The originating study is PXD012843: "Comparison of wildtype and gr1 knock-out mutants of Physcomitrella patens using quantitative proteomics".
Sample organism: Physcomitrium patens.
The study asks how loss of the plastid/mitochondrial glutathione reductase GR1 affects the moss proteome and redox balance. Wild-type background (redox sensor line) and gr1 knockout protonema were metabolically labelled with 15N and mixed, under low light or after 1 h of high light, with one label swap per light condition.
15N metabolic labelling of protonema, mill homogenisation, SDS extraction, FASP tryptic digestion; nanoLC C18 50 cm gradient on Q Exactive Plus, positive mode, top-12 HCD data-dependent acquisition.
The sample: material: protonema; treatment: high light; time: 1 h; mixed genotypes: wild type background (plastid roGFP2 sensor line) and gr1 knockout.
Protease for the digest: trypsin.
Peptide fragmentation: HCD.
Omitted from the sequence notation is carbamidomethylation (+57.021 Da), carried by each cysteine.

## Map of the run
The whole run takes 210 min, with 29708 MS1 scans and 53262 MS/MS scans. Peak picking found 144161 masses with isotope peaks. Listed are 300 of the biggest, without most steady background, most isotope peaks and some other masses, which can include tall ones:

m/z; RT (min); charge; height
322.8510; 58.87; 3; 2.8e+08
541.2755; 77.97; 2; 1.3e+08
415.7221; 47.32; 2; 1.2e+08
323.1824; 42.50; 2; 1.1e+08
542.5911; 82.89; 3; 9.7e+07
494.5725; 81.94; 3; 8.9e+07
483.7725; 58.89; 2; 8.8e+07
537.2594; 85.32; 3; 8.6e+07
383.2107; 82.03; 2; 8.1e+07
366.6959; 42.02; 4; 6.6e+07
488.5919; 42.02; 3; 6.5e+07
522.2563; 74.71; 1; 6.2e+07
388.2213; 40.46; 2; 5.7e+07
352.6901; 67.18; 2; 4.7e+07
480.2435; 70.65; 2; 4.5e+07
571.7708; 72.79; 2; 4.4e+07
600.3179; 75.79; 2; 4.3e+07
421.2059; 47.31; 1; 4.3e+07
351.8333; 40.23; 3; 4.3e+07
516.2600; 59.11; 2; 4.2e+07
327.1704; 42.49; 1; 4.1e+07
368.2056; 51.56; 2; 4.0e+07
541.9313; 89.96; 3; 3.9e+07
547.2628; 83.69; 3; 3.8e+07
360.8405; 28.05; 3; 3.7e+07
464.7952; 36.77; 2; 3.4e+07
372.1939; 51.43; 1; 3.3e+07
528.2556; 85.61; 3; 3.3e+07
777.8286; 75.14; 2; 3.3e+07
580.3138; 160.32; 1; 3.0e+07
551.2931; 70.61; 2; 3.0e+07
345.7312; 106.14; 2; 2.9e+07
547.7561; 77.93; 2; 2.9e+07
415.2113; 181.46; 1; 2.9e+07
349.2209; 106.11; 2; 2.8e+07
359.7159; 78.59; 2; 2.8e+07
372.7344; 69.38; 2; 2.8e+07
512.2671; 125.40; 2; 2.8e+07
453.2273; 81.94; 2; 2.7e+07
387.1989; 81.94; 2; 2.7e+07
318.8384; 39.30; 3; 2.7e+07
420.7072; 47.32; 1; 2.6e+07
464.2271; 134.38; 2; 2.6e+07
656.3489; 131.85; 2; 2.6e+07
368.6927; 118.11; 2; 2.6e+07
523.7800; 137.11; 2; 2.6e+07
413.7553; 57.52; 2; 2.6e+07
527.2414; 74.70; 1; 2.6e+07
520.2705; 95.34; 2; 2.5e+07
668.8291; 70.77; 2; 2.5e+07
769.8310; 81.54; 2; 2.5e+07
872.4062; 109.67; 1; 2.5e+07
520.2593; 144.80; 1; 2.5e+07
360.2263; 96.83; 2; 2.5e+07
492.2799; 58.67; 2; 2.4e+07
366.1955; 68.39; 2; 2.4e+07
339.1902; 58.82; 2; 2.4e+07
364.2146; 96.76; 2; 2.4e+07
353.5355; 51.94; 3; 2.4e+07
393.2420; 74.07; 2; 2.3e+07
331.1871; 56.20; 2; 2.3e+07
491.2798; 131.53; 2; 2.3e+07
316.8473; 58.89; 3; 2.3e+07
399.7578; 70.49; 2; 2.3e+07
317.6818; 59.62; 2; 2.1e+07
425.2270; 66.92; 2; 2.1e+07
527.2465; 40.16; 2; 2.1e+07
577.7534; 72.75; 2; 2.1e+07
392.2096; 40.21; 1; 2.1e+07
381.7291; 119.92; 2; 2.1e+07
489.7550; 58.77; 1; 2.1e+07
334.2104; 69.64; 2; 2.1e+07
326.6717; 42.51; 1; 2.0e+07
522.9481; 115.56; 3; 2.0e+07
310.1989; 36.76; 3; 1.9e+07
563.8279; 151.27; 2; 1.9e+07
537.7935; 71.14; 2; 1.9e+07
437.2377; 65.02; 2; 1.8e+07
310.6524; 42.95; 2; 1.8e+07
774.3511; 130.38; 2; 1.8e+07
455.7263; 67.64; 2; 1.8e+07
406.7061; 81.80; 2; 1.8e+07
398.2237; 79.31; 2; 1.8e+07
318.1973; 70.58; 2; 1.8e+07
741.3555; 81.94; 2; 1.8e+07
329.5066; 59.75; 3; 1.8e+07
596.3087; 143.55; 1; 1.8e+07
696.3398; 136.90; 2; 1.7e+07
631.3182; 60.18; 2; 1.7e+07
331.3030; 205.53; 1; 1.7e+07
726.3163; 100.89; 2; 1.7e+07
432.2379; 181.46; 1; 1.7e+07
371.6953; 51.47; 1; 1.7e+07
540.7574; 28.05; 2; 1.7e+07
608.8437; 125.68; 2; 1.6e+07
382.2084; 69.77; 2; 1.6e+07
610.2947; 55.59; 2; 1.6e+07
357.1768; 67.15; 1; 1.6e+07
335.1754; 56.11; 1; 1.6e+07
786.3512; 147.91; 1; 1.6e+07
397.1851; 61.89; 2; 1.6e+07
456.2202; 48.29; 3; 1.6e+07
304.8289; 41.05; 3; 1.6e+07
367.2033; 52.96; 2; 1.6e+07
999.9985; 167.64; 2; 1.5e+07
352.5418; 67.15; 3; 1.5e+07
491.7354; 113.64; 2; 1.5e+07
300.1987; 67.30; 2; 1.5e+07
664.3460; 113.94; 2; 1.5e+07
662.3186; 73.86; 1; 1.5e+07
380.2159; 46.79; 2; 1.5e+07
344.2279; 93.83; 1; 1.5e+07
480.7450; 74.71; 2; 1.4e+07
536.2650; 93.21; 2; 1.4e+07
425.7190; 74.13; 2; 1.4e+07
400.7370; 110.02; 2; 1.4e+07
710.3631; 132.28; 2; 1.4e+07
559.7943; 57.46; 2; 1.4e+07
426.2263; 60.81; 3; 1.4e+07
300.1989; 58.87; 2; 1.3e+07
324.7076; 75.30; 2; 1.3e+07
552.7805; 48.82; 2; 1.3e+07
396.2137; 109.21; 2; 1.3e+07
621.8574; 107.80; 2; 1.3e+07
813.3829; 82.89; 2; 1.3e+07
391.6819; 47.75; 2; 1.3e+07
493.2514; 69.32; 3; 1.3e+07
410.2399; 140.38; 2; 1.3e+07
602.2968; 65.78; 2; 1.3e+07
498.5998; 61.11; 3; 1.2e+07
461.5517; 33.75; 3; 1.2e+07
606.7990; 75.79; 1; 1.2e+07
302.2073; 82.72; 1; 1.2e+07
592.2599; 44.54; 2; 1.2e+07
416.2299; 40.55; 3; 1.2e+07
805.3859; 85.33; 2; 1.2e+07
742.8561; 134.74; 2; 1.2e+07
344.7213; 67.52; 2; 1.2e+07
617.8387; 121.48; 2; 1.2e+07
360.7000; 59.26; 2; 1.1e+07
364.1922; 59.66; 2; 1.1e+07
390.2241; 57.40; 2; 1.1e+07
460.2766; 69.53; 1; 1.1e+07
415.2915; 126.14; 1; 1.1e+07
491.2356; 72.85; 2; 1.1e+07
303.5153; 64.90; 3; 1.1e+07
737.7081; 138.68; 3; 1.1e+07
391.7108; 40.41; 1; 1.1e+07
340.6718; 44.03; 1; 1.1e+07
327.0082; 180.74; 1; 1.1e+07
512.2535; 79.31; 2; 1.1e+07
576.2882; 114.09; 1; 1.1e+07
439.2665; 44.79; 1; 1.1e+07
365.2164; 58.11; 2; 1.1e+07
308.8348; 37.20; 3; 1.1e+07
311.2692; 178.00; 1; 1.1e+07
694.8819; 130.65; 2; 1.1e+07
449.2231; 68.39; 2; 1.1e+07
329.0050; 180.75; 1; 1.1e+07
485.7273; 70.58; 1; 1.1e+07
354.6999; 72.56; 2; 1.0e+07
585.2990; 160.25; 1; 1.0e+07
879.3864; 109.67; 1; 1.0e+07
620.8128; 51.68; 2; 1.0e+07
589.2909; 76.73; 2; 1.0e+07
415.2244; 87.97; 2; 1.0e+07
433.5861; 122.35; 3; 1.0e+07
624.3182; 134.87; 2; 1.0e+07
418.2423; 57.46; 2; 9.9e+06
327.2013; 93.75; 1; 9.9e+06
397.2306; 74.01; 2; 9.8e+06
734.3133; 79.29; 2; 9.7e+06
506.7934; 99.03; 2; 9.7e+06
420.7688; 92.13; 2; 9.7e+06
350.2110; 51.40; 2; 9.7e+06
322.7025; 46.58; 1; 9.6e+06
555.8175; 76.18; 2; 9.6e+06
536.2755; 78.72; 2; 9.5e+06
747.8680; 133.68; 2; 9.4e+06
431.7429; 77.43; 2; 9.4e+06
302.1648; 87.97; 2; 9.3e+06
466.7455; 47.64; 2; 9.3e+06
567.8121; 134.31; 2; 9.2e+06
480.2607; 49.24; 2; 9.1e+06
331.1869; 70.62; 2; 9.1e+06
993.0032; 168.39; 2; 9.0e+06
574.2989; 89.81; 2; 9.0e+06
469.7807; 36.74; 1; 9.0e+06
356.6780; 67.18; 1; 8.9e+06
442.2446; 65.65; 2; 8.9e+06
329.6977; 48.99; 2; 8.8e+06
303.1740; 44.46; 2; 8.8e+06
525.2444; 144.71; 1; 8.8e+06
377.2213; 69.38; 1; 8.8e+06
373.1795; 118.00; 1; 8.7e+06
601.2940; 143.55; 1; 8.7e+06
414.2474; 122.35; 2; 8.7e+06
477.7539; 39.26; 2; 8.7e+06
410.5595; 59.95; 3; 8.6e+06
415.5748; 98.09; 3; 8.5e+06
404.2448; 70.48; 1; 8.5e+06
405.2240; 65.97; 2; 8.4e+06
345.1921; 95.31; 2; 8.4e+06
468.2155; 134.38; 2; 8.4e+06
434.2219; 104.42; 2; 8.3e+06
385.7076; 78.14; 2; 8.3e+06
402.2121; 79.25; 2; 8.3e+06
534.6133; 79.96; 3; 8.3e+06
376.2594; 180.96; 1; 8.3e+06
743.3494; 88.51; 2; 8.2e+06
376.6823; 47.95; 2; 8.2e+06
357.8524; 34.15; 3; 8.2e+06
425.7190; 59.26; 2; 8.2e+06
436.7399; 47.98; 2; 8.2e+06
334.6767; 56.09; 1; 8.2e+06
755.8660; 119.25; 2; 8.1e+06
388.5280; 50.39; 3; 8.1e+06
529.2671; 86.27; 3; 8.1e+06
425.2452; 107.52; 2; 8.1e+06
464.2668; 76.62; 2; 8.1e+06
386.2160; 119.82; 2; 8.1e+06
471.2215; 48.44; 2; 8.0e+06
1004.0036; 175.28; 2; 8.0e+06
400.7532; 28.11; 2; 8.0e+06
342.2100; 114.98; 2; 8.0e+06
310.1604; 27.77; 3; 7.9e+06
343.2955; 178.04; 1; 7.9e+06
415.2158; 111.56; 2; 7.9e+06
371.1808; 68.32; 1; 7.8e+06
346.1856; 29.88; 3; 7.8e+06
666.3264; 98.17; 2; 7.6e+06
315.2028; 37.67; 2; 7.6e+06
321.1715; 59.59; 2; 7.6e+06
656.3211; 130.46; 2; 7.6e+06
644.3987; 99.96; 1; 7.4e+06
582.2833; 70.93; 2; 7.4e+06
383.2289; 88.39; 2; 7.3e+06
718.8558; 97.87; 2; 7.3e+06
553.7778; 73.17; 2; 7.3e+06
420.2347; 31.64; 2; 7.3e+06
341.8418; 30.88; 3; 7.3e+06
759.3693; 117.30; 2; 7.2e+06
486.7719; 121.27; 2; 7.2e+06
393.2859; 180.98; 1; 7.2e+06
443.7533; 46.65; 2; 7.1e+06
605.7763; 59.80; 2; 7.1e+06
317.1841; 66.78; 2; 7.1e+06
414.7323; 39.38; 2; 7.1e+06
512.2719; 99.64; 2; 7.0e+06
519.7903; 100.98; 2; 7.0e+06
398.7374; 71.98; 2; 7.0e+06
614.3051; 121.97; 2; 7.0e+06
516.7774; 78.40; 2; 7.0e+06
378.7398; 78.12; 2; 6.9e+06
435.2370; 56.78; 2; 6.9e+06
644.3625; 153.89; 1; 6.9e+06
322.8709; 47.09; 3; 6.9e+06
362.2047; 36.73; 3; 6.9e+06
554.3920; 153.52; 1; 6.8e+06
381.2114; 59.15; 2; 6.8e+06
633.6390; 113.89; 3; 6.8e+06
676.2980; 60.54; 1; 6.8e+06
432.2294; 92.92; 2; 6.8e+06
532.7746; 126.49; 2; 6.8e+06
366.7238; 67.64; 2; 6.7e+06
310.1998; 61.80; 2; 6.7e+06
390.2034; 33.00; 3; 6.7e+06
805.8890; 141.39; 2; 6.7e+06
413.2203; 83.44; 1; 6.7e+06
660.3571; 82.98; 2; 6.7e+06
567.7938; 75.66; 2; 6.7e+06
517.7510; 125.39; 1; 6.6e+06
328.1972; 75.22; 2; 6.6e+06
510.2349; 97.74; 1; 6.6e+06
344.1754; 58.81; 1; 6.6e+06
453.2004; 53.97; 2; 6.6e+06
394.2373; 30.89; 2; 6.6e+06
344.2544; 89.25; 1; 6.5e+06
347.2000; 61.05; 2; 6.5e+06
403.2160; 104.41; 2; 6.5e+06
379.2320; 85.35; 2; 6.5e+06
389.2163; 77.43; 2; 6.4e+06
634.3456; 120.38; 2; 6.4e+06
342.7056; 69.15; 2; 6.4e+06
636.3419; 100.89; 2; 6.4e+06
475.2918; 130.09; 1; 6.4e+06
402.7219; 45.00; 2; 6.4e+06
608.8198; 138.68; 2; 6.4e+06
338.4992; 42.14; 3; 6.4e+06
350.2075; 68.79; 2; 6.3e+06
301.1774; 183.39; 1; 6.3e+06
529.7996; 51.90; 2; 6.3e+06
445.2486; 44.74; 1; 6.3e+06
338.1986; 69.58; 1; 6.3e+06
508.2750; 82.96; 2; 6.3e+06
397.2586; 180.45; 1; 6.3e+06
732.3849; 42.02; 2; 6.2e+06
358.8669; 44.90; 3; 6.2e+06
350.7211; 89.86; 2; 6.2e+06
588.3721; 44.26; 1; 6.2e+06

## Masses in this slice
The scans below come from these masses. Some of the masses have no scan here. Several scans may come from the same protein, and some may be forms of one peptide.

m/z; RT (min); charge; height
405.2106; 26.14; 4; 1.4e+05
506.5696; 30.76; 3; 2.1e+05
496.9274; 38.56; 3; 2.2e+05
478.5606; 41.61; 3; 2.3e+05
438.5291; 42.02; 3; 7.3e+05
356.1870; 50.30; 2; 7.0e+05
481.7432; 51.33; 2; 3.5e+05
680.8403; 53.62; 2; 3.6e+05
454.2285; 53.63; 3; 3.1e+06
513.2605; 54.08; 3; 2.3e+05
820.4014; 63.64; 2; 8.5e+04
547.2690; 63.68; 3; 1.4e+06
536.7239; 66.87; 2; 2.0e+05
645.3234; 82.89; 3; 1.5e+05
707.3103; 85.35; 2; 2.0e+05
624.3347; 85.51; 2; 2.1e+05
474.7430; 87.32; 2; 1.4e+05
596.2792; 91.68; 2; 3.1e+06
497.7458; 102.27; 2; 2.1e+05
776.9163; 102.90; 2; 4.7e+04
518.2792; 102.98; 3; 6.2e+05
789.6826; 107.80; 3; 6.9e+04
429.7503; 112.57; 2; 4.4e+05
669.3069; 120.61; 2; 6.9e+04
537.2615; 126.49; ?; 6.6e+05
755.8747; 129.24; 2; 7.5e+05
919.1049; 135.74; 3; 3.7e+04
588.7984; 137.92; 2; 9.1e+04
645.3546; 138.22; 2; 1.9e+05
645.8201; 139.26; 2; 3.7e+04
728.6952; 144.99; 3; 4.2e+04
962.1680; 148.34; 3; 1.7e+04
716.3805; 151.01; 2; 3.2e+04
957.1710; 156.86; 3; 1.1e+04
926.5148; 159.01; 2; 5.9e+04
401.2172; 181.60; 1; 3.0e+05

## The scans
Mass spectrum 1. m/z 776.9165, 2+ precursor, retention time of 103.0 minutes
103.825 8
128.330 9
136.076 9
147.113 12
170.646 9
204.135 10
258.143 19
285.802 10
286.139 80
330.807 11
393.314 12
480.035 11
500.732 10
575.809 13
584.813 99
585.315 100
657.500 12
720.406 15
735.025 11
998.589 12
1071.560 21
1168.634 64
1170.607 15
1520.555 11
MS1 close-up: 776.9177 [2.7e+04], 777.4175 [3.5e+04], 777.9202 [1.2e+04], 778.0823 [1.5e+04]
Sequence: GDIVPPVGLKDEEGK
P(correct): 90%
From: thioredoxin-dependent peroxiredoxin (LOC112287191, A0A2K1JX47)
Peak labels:
147.113: y(1)
204.135: y(2)
258.143: a(3)
286.139: b(3)
575.809: y(11)-H2O++
584.813: y(11)++
585.315: y(11)++ 13C
1071.560: y(10)
1168.634: y(11)

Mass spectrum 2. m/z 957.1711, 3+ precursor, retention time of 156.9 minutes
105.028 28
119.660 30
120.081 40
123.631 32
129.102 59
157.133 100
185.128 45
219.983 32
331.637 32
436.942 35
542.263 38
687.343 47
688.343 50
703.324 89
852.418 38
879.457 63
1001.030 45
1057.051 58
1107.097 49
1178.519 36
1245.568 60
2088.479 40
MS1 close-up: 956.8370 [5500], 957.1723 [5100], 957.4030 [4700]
Sequence: ALNDQNVLLEGTLLKPNMVTPGSDAEK with an M+2 precursor
P(correct): 85%
From: Fructose-bisphosphate aldolase (LOC112292683, A9SQI1)
Peak labels:
129.102: y(1)-H2O
157.133: a(2)
185.128: b(2)
542.263: b(5)
687.343: y(13)++
703.324: y(7)
879.457: y(17)++
1057.051: y(20)++
1245.568: y(12)

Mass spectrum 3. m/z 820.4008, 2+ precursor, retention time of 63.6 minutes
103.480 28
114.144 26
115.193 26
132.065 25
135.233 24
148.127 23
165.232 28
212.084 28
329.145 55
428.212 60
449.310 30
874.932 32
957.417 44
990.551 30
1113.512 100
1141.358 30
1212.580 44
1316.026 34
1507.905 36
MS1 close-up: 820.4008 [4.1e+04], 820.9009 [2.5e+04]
Sequence: AGAEVVGVSGDTPESHK
P(correct): 90%
From: thioredoxin-dependent peroxiredoxin (LOC112287191, A0A2K1JX47)
Peak labels:
329.145: b(4)
428.212: b(5)
957.417: y(9)
1113.512: y(11)
1212.580: y(12)

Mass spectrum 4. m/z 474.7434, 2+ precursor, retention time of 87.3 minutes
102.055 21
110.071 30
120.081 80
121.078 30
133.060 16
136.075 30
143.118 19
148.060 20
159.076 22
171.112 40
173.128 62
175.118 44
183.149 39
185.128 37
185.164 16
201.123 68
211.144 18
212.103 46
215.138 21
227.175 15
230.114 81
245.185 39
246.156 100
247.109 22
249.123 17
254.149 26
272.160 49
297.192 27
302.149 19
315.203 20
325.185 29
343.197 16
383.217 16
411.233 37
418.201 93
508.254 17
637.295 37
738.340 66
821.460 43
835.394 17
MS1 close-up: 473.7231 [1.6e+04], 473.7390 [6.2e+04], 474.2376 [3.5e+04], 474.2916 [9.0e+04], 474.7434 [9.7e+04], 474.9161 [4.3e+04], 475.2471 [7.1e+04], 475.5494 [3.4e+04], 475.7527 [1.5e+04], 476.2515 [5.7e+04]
Sequence: LPTEFDAR
P(correct): 99%
From: Peptidase C1A papain C-terminal domain-containing protein (LOC112287856, A9S9A1)
Peak labels:
102.055: Imm-E
120.081: Imm-F
175.118: y(1)
183.149: a(2)
211.144: b(2)
246.156: y(2)
418.201: y(7)++
508.254: y(4)
637.295: y(5)
738.340: y(6)
835.394: y(7)

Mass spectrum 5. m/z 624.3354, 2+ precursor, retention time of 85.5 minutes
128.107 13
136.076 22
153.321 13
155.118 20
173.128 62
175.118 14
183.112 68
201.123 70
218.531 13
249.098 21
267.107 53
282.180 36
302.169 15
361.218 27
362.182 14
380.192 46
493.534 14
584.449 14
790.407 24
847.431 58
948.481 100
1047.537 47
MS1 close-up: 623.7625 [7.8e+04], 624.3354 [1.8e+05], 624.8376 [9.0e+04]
Sequence: VTVTGSNIDVSR
P(correct): 99%
From: HMA domain-containing protein (LOC112283669, A0A2K1KDZ1)
Peak labels:
173.128: a(2)
175.118: y(1)
183.112: b(2)-H2O
201.123: b(2)
282.180: b(3)-H2O
302.169: internal TVT
361.218: y(3)
790.407: y(7)
847.431: y(8)
948.481: y(9)
1047.537: y(10)

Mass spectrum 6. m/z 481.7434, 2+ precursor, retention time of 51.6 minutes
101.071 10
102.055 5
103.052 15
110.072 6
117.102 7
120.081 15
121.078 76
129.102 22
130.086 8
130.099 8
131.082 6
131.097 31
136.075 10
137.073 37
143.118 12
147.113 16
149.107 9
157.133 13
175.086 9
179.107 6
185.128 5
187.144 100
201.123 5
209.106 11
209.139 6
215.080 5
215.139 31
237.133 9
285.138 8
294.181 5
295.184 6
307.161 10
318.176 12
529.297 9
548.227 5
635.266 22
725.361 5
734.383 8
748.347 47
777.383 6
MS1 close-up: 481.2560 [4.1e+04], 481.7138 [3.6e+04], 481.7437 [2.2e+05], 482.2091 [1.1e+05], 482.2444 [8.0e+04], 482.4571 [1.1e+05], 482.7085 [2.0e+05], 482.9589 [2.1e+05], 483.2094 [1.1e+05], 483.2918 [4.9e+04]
Sequence: TLLSDDGNK
P(correct): 99%
From: thioredoxin-dependent peroxiredoxin (LOC112287191, A0A2K1JX47)
Peak labels:
129.102: y(1)-H2O
130.086: y(1)-NH3
147.113: y(1)
187.144: a(2)
215.139: b(2)
318.176: y(3)
548.227: y(5)
635.266: y(6)
748.347: y(7)

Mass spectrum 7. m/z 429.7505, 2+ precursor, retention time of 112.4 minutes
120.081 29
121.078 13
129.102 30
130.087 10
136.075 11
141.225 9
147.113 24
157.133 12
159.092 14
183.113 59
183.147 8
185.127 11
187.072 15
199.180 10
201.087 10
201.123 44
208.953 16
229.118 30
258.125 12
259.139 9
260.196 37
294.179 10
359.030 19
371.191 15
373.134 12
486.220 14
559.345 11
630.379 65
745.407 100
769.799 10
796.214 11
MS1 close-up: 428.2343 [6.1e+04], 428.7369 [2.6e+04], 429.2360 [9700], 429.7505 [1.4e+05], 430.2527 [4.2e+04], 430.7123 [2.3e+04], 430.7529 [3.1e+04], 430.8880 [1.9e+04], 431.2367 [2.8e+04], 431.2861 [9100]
Sequence: LDAEGLLK
P(correct): 95%
From: Phosphoinositide phospholipase C (PpPLC1, Q766D4)
Peak labels:
129.102: y(1)-H2O
130.087: y(1)-NH3
147.113: y(1)
187.072: internal DA
201.087: internal AE
201.123: a(2)
229.118: b(2)
260.196: y(2)
371.191: internal AEGL
373.134: internal DAEG
486.220: b(5)
559.345: y(5)
630.379: y(6)
745.407: y(7)

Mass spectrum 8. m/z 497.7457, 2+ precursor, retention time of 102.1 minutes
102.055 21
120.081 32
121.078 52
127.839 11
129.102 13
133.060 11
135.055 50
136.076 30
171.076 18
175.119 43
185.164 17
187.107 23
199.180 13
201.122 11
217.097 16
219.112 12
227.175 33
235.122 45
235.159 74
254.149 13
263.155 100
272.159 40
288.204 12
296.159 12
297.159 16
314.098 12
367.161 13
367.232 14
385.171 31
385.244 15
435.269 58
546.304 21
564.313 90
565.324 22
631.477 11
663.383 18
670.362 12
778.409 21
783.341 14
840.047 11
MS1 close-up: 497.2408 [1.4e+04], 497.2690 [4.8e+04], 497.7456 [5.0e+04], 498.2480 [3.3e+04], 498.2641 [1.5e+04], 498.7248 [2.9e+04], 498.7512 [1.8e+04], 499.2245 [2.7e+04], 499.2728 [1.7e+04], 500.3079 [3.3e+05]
Sequence: ESDVEFLR
P(correct): 99%
From: LysM domain-containing protein (PHYPA_008345, A0A2K1KDW3)
Peak labels:
102.055: a(1)
120.081: Imm-F
175.119: y(1)
288.204: y(2)
314.098: b(3)-H2O
435.269: y(3)
546.304: y(4)-H2O
564.313: y(4)
663.383: y(5)
778.409: y(6)

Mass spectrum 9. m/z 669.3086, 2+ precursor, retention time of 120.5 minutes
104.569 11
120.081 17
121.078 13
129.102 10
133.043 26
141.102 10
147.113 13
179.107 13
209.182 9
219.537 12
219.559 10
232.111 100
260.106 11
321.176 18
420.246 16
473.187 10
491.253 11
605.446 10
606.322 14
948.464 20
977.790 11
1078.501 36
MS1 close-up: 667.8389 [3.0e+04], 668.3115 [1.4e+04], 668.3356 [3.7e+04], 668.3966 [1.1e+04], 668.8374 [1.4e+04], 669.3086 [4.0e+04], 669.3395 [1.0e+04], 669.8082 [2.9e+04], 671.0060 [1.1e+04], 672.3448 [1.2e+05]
Sequence: CVDDELWVSSK
P(correct): 99%
From: Peptidase C1A papain C-terminal domain-containing protein (LOC112287856, A9S9A1)
Peak labels:
129.102: y(1)-H2O
133.043: a(1)
147.113: y(1)
232.111: a(2)
260.106: b(2)
321.176: y(3)
420.246: y(4)
473.187: internal DDEL
606.322: y(5)
1078.501: y(9)

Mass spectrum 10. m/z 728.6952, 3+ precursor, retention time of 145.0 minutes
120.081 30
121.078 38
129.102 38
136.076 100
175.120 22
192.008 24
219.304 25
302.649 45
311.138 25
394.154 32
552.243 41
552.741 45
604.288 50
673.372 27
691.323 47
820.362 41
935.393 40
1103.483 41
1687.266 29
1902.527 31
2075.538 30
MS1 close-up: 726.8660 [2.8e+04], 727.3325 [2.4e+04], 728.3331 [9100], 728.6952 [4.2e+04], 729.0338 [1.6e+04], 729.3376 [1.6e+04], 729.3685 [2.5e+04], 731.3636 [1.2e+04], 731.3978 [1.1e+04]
Sequence: GKPLVLYFYPADESPACTR
P(correct): 90%
From: thioredoxin-dependent peroxiredoxin (LOC112287191, A0A2K1JX47)
Peak labels:
120.081: Imm-F
136.076: Imm-Y
175.120: y(1)
302.649: y(5)++
311.138: internal YF
552.243: y(10)++
552.741: y(10)++ 13C
604.288: y(5)
691.323: y(6)
820.362: y(7)
935.393: y(8)
1103.483: y(10)

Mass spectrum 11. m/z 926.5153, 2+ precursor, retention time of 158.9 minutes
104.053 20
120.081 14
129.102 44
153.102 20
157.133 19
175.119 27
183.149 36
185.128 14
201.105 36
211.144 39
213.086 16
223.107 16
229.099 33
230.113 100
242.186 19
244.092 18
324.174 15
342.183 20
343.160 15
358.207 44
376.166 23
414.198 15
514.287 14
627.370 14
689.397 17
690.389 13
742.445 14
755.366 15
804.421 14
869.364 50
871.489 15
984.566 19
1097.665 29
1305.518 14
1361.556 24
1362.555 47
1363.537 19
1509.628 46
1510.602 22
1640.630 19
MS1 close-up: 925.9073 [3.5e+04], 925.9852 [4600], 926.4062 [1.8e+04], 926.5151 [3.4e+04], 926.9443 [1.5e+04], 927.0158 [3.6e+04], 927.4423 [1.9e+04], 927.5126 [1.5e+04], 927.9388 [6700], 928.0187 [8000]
Sequence: ALNDQNVLLEGTLLKPN
P(correct): 99%
From: Fructose-bisphosphate aldolase (LOC112292683, A9SQI1)
Peak labels:
157.133: a(2)
185.128: b(2)
213.086: y(2)-NH3
230.113: y(2)
343.160: internal LND
358.207: y(3)
414.198: b(4)
742.445: y(7)
755.366: b(7)
871.489: y(8)
984.566: y(9)
1097.665: y(10)

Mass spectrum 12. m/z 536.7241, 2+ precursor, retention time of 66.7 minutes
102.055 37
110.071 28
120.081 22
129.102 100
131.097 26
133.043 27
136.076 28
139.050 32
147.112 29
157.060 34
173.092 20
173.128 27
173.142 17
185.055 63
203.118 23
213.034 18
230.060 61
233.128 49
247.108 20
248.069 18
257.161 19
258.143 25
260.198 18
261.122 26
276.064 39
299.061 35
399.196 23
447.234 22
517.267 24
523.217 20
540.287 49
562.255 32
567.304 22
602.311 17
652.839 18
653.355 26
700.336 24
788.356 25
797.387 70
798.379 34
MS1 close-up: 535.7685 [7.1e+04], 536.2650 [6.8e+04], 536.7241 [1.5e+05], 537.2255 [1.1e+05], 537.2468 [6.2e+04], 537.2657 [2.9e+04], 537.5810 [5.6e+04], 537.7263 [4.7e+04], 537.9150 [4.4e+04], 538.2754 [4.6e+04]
Sequence: CDPYFDQK
P(correct): 90%
From: Peptidase C1A papain C-terminal domain-containing protein (LOC112287856, A9S9A1)
Peak labels:
120.081: Imm-F
129.102: y(1)-H2O
133.043: a(1)
136.076: Imm-Y
147.112: y(1)
248.069: a(2)
257.161: y(2)-H2O
258.143: y(2)-NH3
276.064: b(2)
399.196: y(6)++
523.217: internal DPYF
700.336: y(5)
797.387: y(6)

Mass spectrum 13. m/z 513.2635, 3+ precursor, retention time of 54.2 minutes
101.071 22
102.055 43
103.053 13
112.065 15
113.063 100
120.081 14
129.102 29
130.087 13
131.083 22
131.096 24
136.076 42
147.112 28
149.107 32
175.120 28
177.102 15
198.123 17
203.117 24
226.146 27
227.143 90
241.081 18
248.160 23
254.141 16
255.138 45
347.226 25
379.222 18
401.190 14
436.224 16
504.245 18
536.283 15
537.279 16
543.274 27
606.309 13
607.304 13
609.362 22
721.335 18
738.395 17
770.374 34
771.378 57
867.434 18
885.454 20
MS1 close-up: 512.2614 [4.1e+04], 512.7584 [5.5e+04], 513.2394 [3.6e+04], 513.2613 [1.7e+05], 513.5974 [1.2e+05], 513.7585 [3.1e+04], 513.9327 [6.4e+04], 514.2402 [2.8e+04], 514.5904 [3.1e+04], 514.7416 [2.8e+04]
Sequence: KSTPEQEEYVVTK
P(correct): 99%
From: Protein TIC 40, chloroplastic (LOC112281830, A0A2K1KQ09)
Peak labels:
101.071: Imm-Q
102.055: Imm-E
129.102: y(1)-H2O
130.087: y(1)-NH3
136.076: Imm-Y
147.112: y(1)
198.123: b(2)-H2O
248.160: y(2)
347.226: y(3)
543.274: b(5)
609.362: y(5)
738.395: y(6)
867.434: y(7)

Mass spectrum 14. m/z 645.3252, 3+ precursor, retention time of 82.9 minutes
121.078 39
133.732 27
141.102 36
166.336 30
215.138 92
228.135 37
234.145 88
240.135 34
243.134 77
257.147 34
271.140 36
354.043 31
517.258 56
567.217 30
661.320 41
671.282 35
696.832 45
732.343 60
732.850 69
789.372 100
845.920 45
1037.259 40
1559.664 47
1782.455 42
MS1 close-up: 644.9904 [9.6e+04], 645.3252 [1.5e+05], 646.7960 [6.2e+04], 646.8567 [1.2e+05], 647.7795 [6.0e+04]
Sequence: ELINAADEDSKRLEDSK with an M+1 precursor
P(correct): 90%
From: ATP synthase subunit b, chloroplastic (atpF, Q6YXK2)
Peak labels:
215.138: a(2)
228.135: internal IN
234.145: y(2)
243.134: b(2)
661.320: y(11)++
696.832: y(12)++
732.343: y(13)++
732.850: y(13)++ 13C
789.372: y(14)++
845.920: y(15)++

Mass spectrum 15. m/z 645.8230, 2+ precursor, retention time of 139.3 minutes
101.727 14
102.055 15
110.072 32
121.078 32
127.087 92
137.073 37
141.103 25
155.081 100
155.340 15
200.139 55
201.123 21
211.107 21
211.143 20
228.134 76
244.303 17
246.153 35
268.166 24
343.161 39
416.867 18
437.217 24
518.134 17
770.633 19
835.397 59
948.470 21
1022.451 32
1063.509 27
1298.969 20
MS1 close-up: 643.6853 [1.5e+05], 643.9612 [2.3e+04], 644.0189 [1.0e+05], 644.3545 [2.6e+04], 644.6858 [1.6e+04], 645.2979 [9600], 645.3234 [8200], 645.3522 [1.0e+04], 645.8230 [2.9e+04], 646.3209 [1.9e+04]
Sequence: NLDLPTEFDAR
P(correct): 90%
From: Peptidase C1A papain C-terminal domain-containing protein (LOC112287856, A9S9A1)
Peak labels:
102.055: Imm-E
200.139: a(2)
211.107: b(2)-NH3
228.134: b(2)
246.153: y(2)
343.161: b(3)
835.397: y(7)
948.470: y(8)
1063.509: y(9)

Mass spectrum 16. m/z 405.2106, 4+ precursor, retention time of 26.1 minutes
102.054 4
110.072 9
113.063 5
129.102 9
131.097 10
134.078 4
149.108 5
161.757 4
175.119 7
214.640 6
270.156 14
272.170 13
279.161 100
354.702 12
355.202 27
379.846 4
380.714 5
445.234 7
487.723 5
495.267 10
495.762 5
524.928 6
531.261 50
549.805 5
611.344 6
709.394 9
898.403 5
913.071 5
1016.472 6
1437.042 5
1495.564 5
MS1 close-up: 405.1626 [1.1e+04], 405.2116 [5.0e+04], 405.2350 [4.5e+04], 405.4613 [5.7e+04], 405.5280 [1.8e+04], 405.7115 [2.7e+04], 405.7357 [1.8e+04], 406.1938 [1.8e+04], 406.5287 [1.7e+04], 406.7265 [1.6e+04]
Sequence: (+42.01)-IIIWNM(+15.99)TMERPR
P(correct): 35%
Next best: (+42.01)-IIIWNMTM(+15.99)ERPR, probability 15%
Positional isomers that this scan does not fully resolve.
From: Uncharacterized protein (LOC112283664, A0A7I4A182), if the peptide is right
Peak labels under the best match:
102.054: Imm-E
175.119: y(1)
214.640: y(3)++
270.156: y(4)-H2O++
272.170: y(2)
279.161: y(4)++

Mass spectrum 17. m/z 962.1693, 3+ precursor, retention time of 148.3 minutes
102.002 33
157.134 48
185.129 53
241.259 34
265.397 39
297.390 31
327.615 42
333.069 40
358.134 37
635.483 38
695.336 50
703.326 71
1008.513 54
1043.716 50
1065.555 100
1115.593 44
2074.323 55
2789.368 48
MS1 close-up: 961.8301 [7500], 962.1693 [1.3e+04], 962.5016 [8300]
Sequence: ALNDQNVLLEGTLLKPNM(+15.99)VTPGSDAEK with an M+1 precursor
P(correct): 55%
From: Fructose-bisphosphate aldolase (LOC112292683, A9SQI1), if the peptide is right
Peak labels:
157.134: a(2)
185.129: b(2)
358.134: internal NDQ
695.336: y(13)++
703.326: y(7)
1008.513: y(19)++

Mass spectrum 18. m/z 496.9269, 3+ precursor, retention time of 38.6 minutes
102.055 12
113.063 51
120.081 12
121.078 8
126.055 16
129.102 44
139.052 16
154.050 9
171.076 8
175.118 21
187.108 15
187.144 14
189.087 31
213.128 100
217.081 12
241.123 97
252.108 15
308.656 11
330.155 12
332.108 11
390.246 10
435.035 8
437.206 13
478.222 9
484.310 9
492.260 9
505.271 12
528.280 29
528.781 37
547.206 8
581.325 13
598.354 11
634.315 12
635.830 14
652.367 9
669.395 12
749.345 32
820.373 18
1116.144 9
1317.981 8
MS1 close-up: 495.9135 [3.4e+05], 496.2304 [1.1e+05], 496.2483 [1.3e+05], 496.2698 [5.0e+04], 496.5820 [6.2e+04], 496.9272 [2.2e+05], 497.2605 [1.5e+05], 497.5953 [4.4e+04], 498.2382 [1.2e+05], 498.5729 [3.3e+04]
Sequence: KELINAADEDSKR
P(correct): 99%
From: ATP synthase subunit b, chloroplastic (atpF, Q6YXK2)
Peak labels:
102.055: Imm-E
175.118: y(1)
241.123: b(2)-NH3
308.656: y(5)-H2O++
332.108: internal EDS
390.246: y(3)
437.206: y(8)-H2O++
484.310: b(4)
505.271: y(4)
581.325: b(5)-NH3
598.354: b(5)
634.315: y(5)
652.367: b(6)-NH3
669.395: b(6)
749.345: y(6)
820.373: y(7)

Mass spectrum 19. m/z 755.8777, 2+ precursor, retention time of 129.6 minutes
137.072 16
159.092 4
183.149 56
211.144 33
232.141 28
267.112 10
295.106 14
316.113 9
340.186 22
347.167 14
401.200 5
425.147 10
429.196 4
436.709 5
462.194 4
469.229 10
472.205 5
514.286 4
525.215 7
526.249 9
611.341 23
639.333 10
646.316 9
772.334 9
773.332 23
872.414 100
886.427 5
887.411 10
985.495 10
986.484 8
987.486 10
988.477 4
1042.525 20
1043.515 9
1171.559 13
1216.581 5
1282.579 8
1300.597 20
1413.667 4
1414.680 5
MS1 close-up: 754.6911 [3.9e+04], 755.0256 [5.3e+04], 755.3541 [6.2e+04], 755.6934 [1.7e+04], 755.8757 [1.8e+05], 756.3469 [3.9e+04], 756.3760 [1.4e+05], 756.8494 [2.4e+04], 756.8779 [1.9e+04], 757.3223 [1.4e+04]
Sequence: not identified

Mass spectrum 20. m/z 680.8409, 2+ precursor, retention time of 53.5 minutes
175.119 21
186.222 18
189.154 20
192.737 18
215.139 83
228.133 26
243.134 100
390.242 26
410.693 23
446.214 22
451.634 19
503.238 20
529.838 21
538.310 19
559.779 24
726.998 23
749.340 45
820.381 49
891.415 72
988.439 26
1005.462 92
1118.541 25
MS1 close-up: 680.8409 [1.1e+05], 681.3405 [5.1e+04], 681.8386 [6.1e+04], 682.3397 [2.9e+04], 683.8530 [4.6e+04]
Relative to scan 18, this peptide measures about 128.09 Da lighter. Recurring here: scan 18's y(1), y(3), y(6) and y(7).
Sequence: ELINAADEDSKR
P(correct): 99%
From: ATP synthase subunit b, chloroplastic (atpF, Q6YXK2)
Peak labels:
175.119: y(1)
215.139: a(2)
228.133: internal IN
243.134: b(2)
390.242: y(3)
410.693: y(7)++
446.214: y(8)++
503.238: y(9)++
559.779: y(10)++
749.340: y(6)
820.381: y(7)
891.415: y(8)
988.439: y(9)-NH3
1005.462: y(9)
1118.541: y(10)

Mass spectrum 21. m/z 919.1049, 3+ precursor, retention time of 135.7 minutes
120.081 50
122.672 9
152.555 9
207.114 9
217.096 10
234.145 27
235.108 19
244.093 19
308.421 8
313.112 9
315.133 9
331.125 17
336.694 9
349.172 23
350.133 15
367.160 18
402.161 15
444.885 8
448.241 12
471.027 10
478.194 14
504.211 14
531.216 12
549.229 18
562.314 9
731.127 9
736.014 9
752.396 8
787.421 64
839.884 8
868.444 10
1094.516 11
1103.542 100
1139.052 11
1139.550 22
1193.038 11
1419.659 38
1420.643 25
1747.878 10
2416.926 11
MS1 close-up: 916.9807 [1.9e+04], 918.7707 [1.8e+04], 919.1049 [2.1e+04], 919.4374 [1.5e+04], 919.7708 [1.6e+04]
Sequence: FSDQAPSASEPTRPYFADPELVDSK with an M+1 precursor
P(correct): 90%
From: a variant or close relative of Protein TIC 40, chloroplastic (LOC112281830, A0A2K1KQ09)
Peak labels:
120.081: Imm-F
207.114: a(2)
217.096: b(2)-H2O
234.145: y(2)
235.108: b(2)
244.093: internal DQ
313.112: internal SDQ-H2O
315.133: internal DQA
331.125: internal SDQ
349.172: y(3)
350.133: b(3)
402.161: internal SDQA
448.241: y(4)
478.194: b(4)
531.216: b(5)-H2O
549.229: b(5)
787.421: y(7)
1103.542: y(20)++
1139.052: y(21)++
1139.550: y(21)++ 13C

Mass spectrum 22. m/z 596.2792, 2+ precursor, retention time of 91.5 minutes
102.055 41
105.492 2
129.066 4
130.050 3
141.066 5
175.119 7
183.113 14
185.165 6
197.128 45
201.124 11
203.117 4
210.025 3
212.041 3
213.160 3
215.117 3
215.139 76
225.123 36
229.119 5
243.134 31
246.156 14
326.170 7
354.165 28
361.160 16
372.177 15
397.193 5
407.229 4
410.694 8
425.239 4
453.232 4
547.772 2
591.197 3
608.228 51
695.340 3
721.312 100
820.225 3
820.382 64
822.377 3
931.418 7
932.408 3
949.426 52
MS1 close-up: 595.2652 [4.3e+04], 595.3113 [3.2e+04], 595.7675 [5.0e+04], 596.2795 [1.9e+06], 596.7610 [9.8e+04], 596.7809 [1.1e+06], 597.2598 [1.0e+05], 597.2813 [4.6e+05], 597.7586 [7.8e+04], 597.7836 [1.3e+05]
Sequence: EIEVQSWTAE
P(correct): 65%
Peak labels:
102.055: a(1)
130.050: y(1)-H2O
201.124: internal EV-CO
215.139: a(2)
225.123: b(2)-H2O
229.119: internal EV
243.134: b(2)
354.165: b(3)-H2O
372.177: b(3)
453.232: b(4)-H2O
721.312: y(6)
820.382: y(7)
931.418: y(8)-H2O
949.426: y(8)

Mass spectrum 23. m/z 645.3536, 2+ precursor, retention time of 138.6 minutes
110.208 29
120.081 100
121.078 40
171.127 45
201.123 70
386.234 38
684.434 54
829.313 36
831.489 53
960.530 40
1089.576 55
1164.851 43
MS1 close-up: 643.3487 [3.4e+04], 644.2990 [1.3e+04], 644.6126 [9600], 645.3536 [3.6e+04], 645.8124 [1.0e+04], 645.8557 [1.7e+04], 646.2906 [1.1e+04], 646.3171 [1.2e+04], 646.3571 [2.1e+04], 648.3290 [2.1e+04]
Sequence: VTEEFPELVVK
P(correct): 90%
From: Phosphoinositide phospholipase C (PpPLC1, Q766D4)
Peak labels:
120.081: Imm-F
201.123: b(2)
684.434: y(6)
831.489: y(7)
960.530: y(8)
1089.576: y(9)

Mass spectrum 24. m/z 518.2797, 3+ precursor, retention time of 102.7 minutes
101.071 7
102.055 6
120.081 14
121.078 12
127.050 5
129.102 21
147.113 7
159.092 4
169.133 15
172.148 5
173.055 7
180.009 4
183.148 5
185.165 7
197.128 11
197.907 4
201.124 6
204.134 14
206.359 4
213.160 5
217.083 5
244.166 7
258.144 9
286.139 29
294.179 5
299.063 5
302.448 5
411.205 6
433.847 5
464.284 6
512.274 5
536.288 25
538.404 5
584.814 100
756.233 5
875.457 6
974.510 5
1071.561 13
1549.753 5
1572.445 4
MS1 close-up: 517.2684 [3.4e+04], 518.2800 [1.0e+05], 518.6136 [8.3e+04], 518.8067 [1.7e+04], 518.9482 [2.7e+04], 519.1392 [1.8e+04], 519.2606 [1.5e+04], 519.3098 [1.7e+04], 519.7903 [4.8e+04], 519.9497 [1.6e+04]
Same neutral mass as scan 1, in a different charge state and at about the same time. Shared peaks include scan 1's b(3), y(1), y(2), y(10) and y(11)++.
Sequence: GDIVPPVGLKDEEGK
P(correct): 99%
From: thioredoxin-dependent peroxiredoxin (LOC112287191, A0A2K1JX47)
Peak labels:
102.055: Imm-E
129.102: y(1)-H2O
147.113: y(1)
169.133: internal VP-CO
173.055: b(2)
185.165: internal IV-CO
197.128: internal VP
204.134: y(2)
213.160: internal IV
258.144: a(3)
286.139: b(3)
294.179: internal VPP
464.284: internal PPVGL
512.274: prec-H2O+++
536.288: y(10)++
584.814: y(11)++
974.510: y(9)
1071.561: y(10)

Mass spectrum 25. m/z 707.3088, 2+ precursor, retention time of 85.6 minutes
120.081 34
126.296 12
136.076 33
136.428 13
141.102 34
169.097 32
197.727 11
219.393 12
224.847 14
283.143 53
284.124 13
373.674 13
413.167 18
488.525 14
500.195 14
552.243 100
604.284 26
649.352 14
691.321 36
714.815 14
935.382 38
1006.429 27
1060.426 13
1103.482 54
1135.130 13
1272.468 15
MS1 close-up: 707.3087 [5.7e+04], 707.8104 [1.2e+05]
Relative to scan 10, the neutral mass is about 770.46 Da lighter. The peaks in common include that scan's y(5), y(6), y(8), y(10) and y(10)++.
Sequence: FYPADESPACTR
P(correct): 90%
From: thioredoxin-dependent peroxiredoxin (LOC112287191, A0A2K1JX47)
Peak labels:
120.081: Imm-F
136.076: Imm-Y
141.102: internal PA-CO
169.097: internal PA
283.143: a(2)
284.124: internal PAD
413.167: internal PADE
500.195: internal PADES
552.243: y(10)++
604.284: y(5)
691.321: y(6)
935.382: y(8)
1006.429: y(9)
1103.482: y(10)

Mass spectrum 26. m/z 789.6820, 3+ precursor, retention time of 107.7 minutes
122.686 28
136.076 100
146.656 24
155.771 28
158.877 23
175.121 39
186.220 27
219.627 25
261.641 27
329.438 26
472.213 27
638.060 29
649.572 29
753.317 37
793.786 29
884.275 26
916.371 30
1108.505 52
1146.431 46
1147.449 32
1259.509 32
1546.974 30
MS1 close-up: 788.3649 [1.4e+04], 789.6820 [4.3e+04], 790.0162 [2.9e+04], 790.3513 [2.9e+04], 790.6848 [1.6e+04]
Sequence: SGYQRPYGQALDDYQDGYDR
P(correct): 90%
From: HMA domain-containing protein (LOC112283669, A0A2K1KDZ1)
Peak labels:
136.076: Imm-Y
175.121: y(1)
753.317: y(6)
916.371: y(7)
1108.505: b(10)
1146.431: y(9)
1259.509: y(10)

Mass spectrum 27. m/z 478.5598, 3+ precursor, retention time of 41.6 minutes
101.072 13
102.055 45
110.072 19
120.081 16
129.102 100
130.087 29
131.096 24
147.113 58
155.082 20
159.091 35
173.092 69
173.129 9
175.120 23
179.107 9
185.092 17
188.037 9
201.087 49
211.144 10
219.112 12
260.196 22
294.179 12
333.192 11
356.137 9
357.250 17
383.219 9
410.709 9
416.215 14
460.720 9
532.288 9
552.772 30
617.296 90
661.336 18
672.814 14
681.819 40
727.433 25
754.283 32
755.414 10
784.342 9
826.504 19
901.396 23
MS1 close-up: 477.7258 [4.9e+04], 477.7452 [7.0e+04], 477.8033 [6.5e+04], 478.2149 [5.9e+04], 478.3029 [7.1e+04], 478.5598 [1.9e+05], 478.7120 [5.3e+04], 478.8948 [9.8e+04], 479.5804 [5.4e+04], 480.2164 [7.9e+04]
Sequence: AEETRGEEAQWK
P(correct): 99%
From: LysM domain-containing protein (PHYPA_008345, A0A2K1KDW3)
Peak labels:
101.072: Imm-Q
102.055: Imm-E
129.102: y(1)-H2O
130.087: y(1)-NH3
147.113: y(1)
159.091: Imm-W
173.092: a(2)
201.087: b(2)
333.192: y(2)
532.288: y(4)
552.772: y(9)++
617.296: y(10)++
661.336: y(5)
672.814: y(11)-H2O++
681.819: y(11)++

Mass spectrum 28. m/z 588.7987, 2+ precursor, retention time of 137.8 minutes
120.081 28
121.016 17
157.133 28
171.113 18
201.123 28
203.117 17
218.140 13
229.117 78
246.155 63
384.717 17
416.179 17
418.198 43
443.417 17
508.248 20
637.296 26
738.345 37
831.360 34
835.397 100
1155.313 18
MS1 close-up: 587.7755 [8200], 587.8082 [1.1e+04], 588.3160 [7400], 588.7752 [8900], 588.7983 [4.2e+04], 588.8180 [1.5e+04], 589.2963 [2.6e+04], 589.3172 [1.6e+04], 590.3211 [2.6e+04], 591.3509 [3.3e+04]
Relative to scan 15, the neutral mass is about 114.05 Da lighter. The peaks in common include scan 15's y(2) and y(7). Shifted by that mass: scan 15's b(3) to 229.117 (b(2) here).
Sequence: LDLPTEFDAR
P(correct): 99%
From: Peptidase C1A papain C-terminal domain-containing protein (LOC112287856, A9S9A1)
Peak labels:
120.081: Imm-F
201.123: a(2)
229.117: b(2)
246.155: y(2)
418.198: y(7)++
508.248: y(4)
637.296: y(5)
738.345: y(6)
835.397: y(7)

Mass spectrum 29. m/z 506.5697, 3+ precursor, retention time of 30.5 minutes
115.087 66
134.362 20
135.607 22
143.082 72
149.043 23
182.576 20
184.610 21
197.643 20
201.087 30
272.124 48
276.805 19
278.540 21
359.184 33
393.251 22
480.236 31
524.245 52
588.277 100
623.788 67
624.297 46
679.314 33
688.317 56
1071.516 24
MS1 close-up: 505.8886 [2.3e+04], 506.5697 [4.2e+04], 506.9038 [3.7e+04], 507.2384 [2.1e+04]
Sequence: AAEAGAGASDAADRER
P(correct): 90%
From: LysM domain-containing protein (PHYPA_008345, A0A2K1KDW3)
Peak labels:
115.087: a(2)
143.082: b(2)
201.087: internal AE
272.124: b(3)
359.184: y(6)++
524.245: y(10)++
588.277: y(12)++
623.788: y(13)++
679.314: y(14)-H2O++
688.317: y(14)++

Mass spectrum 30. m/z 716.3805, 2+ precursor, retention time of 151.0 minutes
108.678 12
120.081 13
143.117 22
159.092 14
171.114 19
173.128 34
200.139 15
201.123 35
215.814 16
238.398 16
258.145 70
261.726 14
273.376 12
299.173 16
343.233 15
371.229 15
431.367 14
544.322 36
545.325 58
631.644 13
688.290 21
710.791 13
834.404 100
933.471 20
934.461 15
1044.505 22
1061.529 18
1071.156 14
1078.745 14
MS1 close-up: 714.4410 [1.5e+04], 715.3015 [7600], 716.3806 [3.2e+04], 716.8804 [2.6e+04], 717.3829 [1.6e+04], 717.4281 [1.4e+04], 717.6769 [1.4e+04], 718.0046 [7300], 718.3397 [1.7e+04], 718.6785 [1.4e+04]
Sequence: SLGIQVPDFDNVK
P(correct): 90%
From: LysM domain-containing protein (PHYPA_008345, A0A2K1KDW3)
Peak labels:
120.081: Imm-F
143.117: internal LG-CO
171.114: internal LG
173.128: a(2)
201.123: b(2)
258.145: b(3)
299.173: internal GIQ
343.233: a(4)
371.229: b(4)
834.404: y(7)
933.471: y(8)
1044.505: y(9)-NH3
1061.529: y(9)

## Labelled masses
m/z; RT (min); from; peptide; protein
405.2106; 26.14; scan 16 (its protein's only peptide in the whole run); (+42.01)-IIIWNM(+15.99)TMERPR (only a guess); Uncharacterized protein (A0A7I4A182), if the peptide is right (rests on one peptide)
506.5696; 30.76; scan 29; AAEAGAGASDAADRER; LysM domain-containing protein (A0A2K1KDW3)
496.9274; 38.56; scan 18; KELINAADEDSKR; atpF
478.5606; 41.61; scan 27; AEETRGEEAQWK; LysM domain-containing protein (A0A2K1KDW3)
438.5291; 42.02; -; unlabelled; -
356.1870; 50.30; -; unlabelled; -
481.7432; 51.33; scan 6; TLLSDDGNK; thioredoxin-dependent peroxiredoxin (A0A2K1JX47)
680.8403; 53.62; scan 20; ELINAADEDSKR; atpF
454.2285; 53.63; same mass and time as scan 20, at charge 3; ELINAADEDSKR; atpF
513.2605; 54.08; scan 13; KSTPEQEEYVVTK; Protein TIC 40, chloroplastic (A0A2K1KQ09)
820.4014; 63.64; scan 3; AGAEVVGVSGDTPESHK; thioredoxin-dependent peroxiredoxin (A0A2K1JX47)
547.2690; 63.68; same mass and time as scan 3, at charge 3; AGAEVVGVSGDTPESHK; thioredoxin-dependent peroxiredoxin (A0A2K1JX47)
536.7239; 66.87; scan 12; CDPYFDQK; Peptidase C1A papain C-terminal domain-containing protein (A9S9A1)
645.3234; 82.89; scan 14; ELINAADEDSKRLEDSK with an M+1 precursor; atpF
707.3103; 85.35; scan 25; FYPADESPACTR; thioredoxin-dependent peroxiredoxin (A0A2K1JX47)
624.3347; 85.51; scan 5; VTVTGSNIDVSR; HMA domain-containing protein (A0A2K1KDZ1)
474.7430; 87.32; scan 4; LPTEFDAR; Peptidase C1A papain C-terminal domain-containing protein (A9S9A1)
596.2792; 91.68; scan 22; EIEVQSWTAE (uncertain); -
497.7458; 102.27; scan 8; ESDVEFLR; LysM domain-containing protein (A0A2K1KDW3)
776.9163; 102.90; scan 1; GDIVPPVGLKDEEGK; thioredoxin-dependent peroxiredoxin (A0A2K1JX47)
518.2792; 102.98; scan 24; GDIVPPVGLKDEEGK; thioredoxin-dependent peroxiredoxin (A0A2K1JX47)
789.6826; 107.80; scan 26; SGYQRPYGQALDDYQDGYDR; HMA domain-containing protein (A0A2K1KDZ1)
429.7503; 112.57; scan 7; LDAEGLLK; PpPLC1
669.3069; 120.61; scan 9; CVDDELWVSSK; Peptidase C1A papain C-terminal domain-containing protein (A9S9A1)
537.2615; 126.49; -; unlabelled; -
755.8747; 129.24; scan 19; unlabelled; -
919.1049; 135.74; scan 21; FSDQAPSASEPTRPYFADPELVDSK with an M+1 precursor; a variant or close relative of Protein TIC 40, chloroplastic (A0A2K1KQ09)
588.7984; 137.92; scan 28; LDLPTEFDAR; Peptidase C1A papain C-terminal domain-containing protein (A9S9A1)
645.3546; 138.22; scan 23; VTEEFPELVVK; PpPLC1
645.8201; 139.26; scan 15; NLDLPTEFDAR; Peptidase C1A papain C-terminal domain-containing protein (A9S9A1)
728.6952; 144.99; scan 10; GKPLVLYFYPADESPACTR; thioredoxin-dependent peroxiredoxin (A0A2K1JX47)
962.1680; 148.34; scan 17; ALNDQNVLLEGTLLKPNM(+15.99)VTPGSDAEK with an M+1 precursor (uncertain); Fructose-bisphosphate aldolase (A9SQI1), if the peptide is right
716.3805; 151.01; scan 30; SLGIQVPDFDNVK; LysM domain-containing protein (A0A2K1KDW3)
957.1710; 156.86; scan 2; ALNDQNVLLEGTLLKPNMVTPGSDAEK with an M+2 precursor; Fructose-bisphosphate aldolase (A9SQI1)
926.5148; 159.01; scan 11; ALNDQNVLLEGTLLKPN; Fructose-bisphosphate aldolase (A9SQI1)
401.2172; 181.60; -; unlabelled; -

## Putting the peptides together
- Scans 1, 3, 6, 10, 24 and 25: 5 peptides of thioredoxin-dependent peroxiredoxin (LOC112287191, A0A2K1JX47). These scans cover residues 76-90, 99-117, 132-148 and 159-167 of its 219 residues.
- Scans 2 and 11: 2 peptides of Fructose-bisphosphate aldolase (LOC112292683, A9SQI1). These scans cover residues 211-237 of its 356 residues. Scan 17 may belong here too.
- Scans 4, 9, 12, 15 and 28: 5 peptides of Peptidase C1A papain C-terminal domain-containing protein (LOC112287856, A9S9A1). These scans cover residues 98-108, 191-198 and 218-228 of its 345 residues.
- Scans 5 and 26: 2 peptides of HMA domain-containing protein (LOC112283669, A0A2K1KDZ1). These scans cover residues 50-69 and 151-162 of its 372 residues.
- Scans 7 and 23: 2 peptides of Phosphoinositide phospholipase C (PpPLC1, Q766D4). These scans cover residues 34-41 and 402-412 of its 634 residues.
- Scans 8, 27, 29 and 30: 4 peptides of LysM domain-containing protein (PHYPA_008345, A0A2K1KDW3). These scans cover residues 19-26, 146-158, 254-269 and 333-344 of its 461 residues.
- Scans 13 and 21: 2 peptides of Protein TIC 40, chloroplastic (LOC112281830, A0A2K1KQ09) or of its close relatives.
- Scans 14, 18 and 20: 3 peptides of ATP synthase subunit b, chloroplastic (atpF, Q6YXK2). These scans cover residues 108-125 of its 184 residues.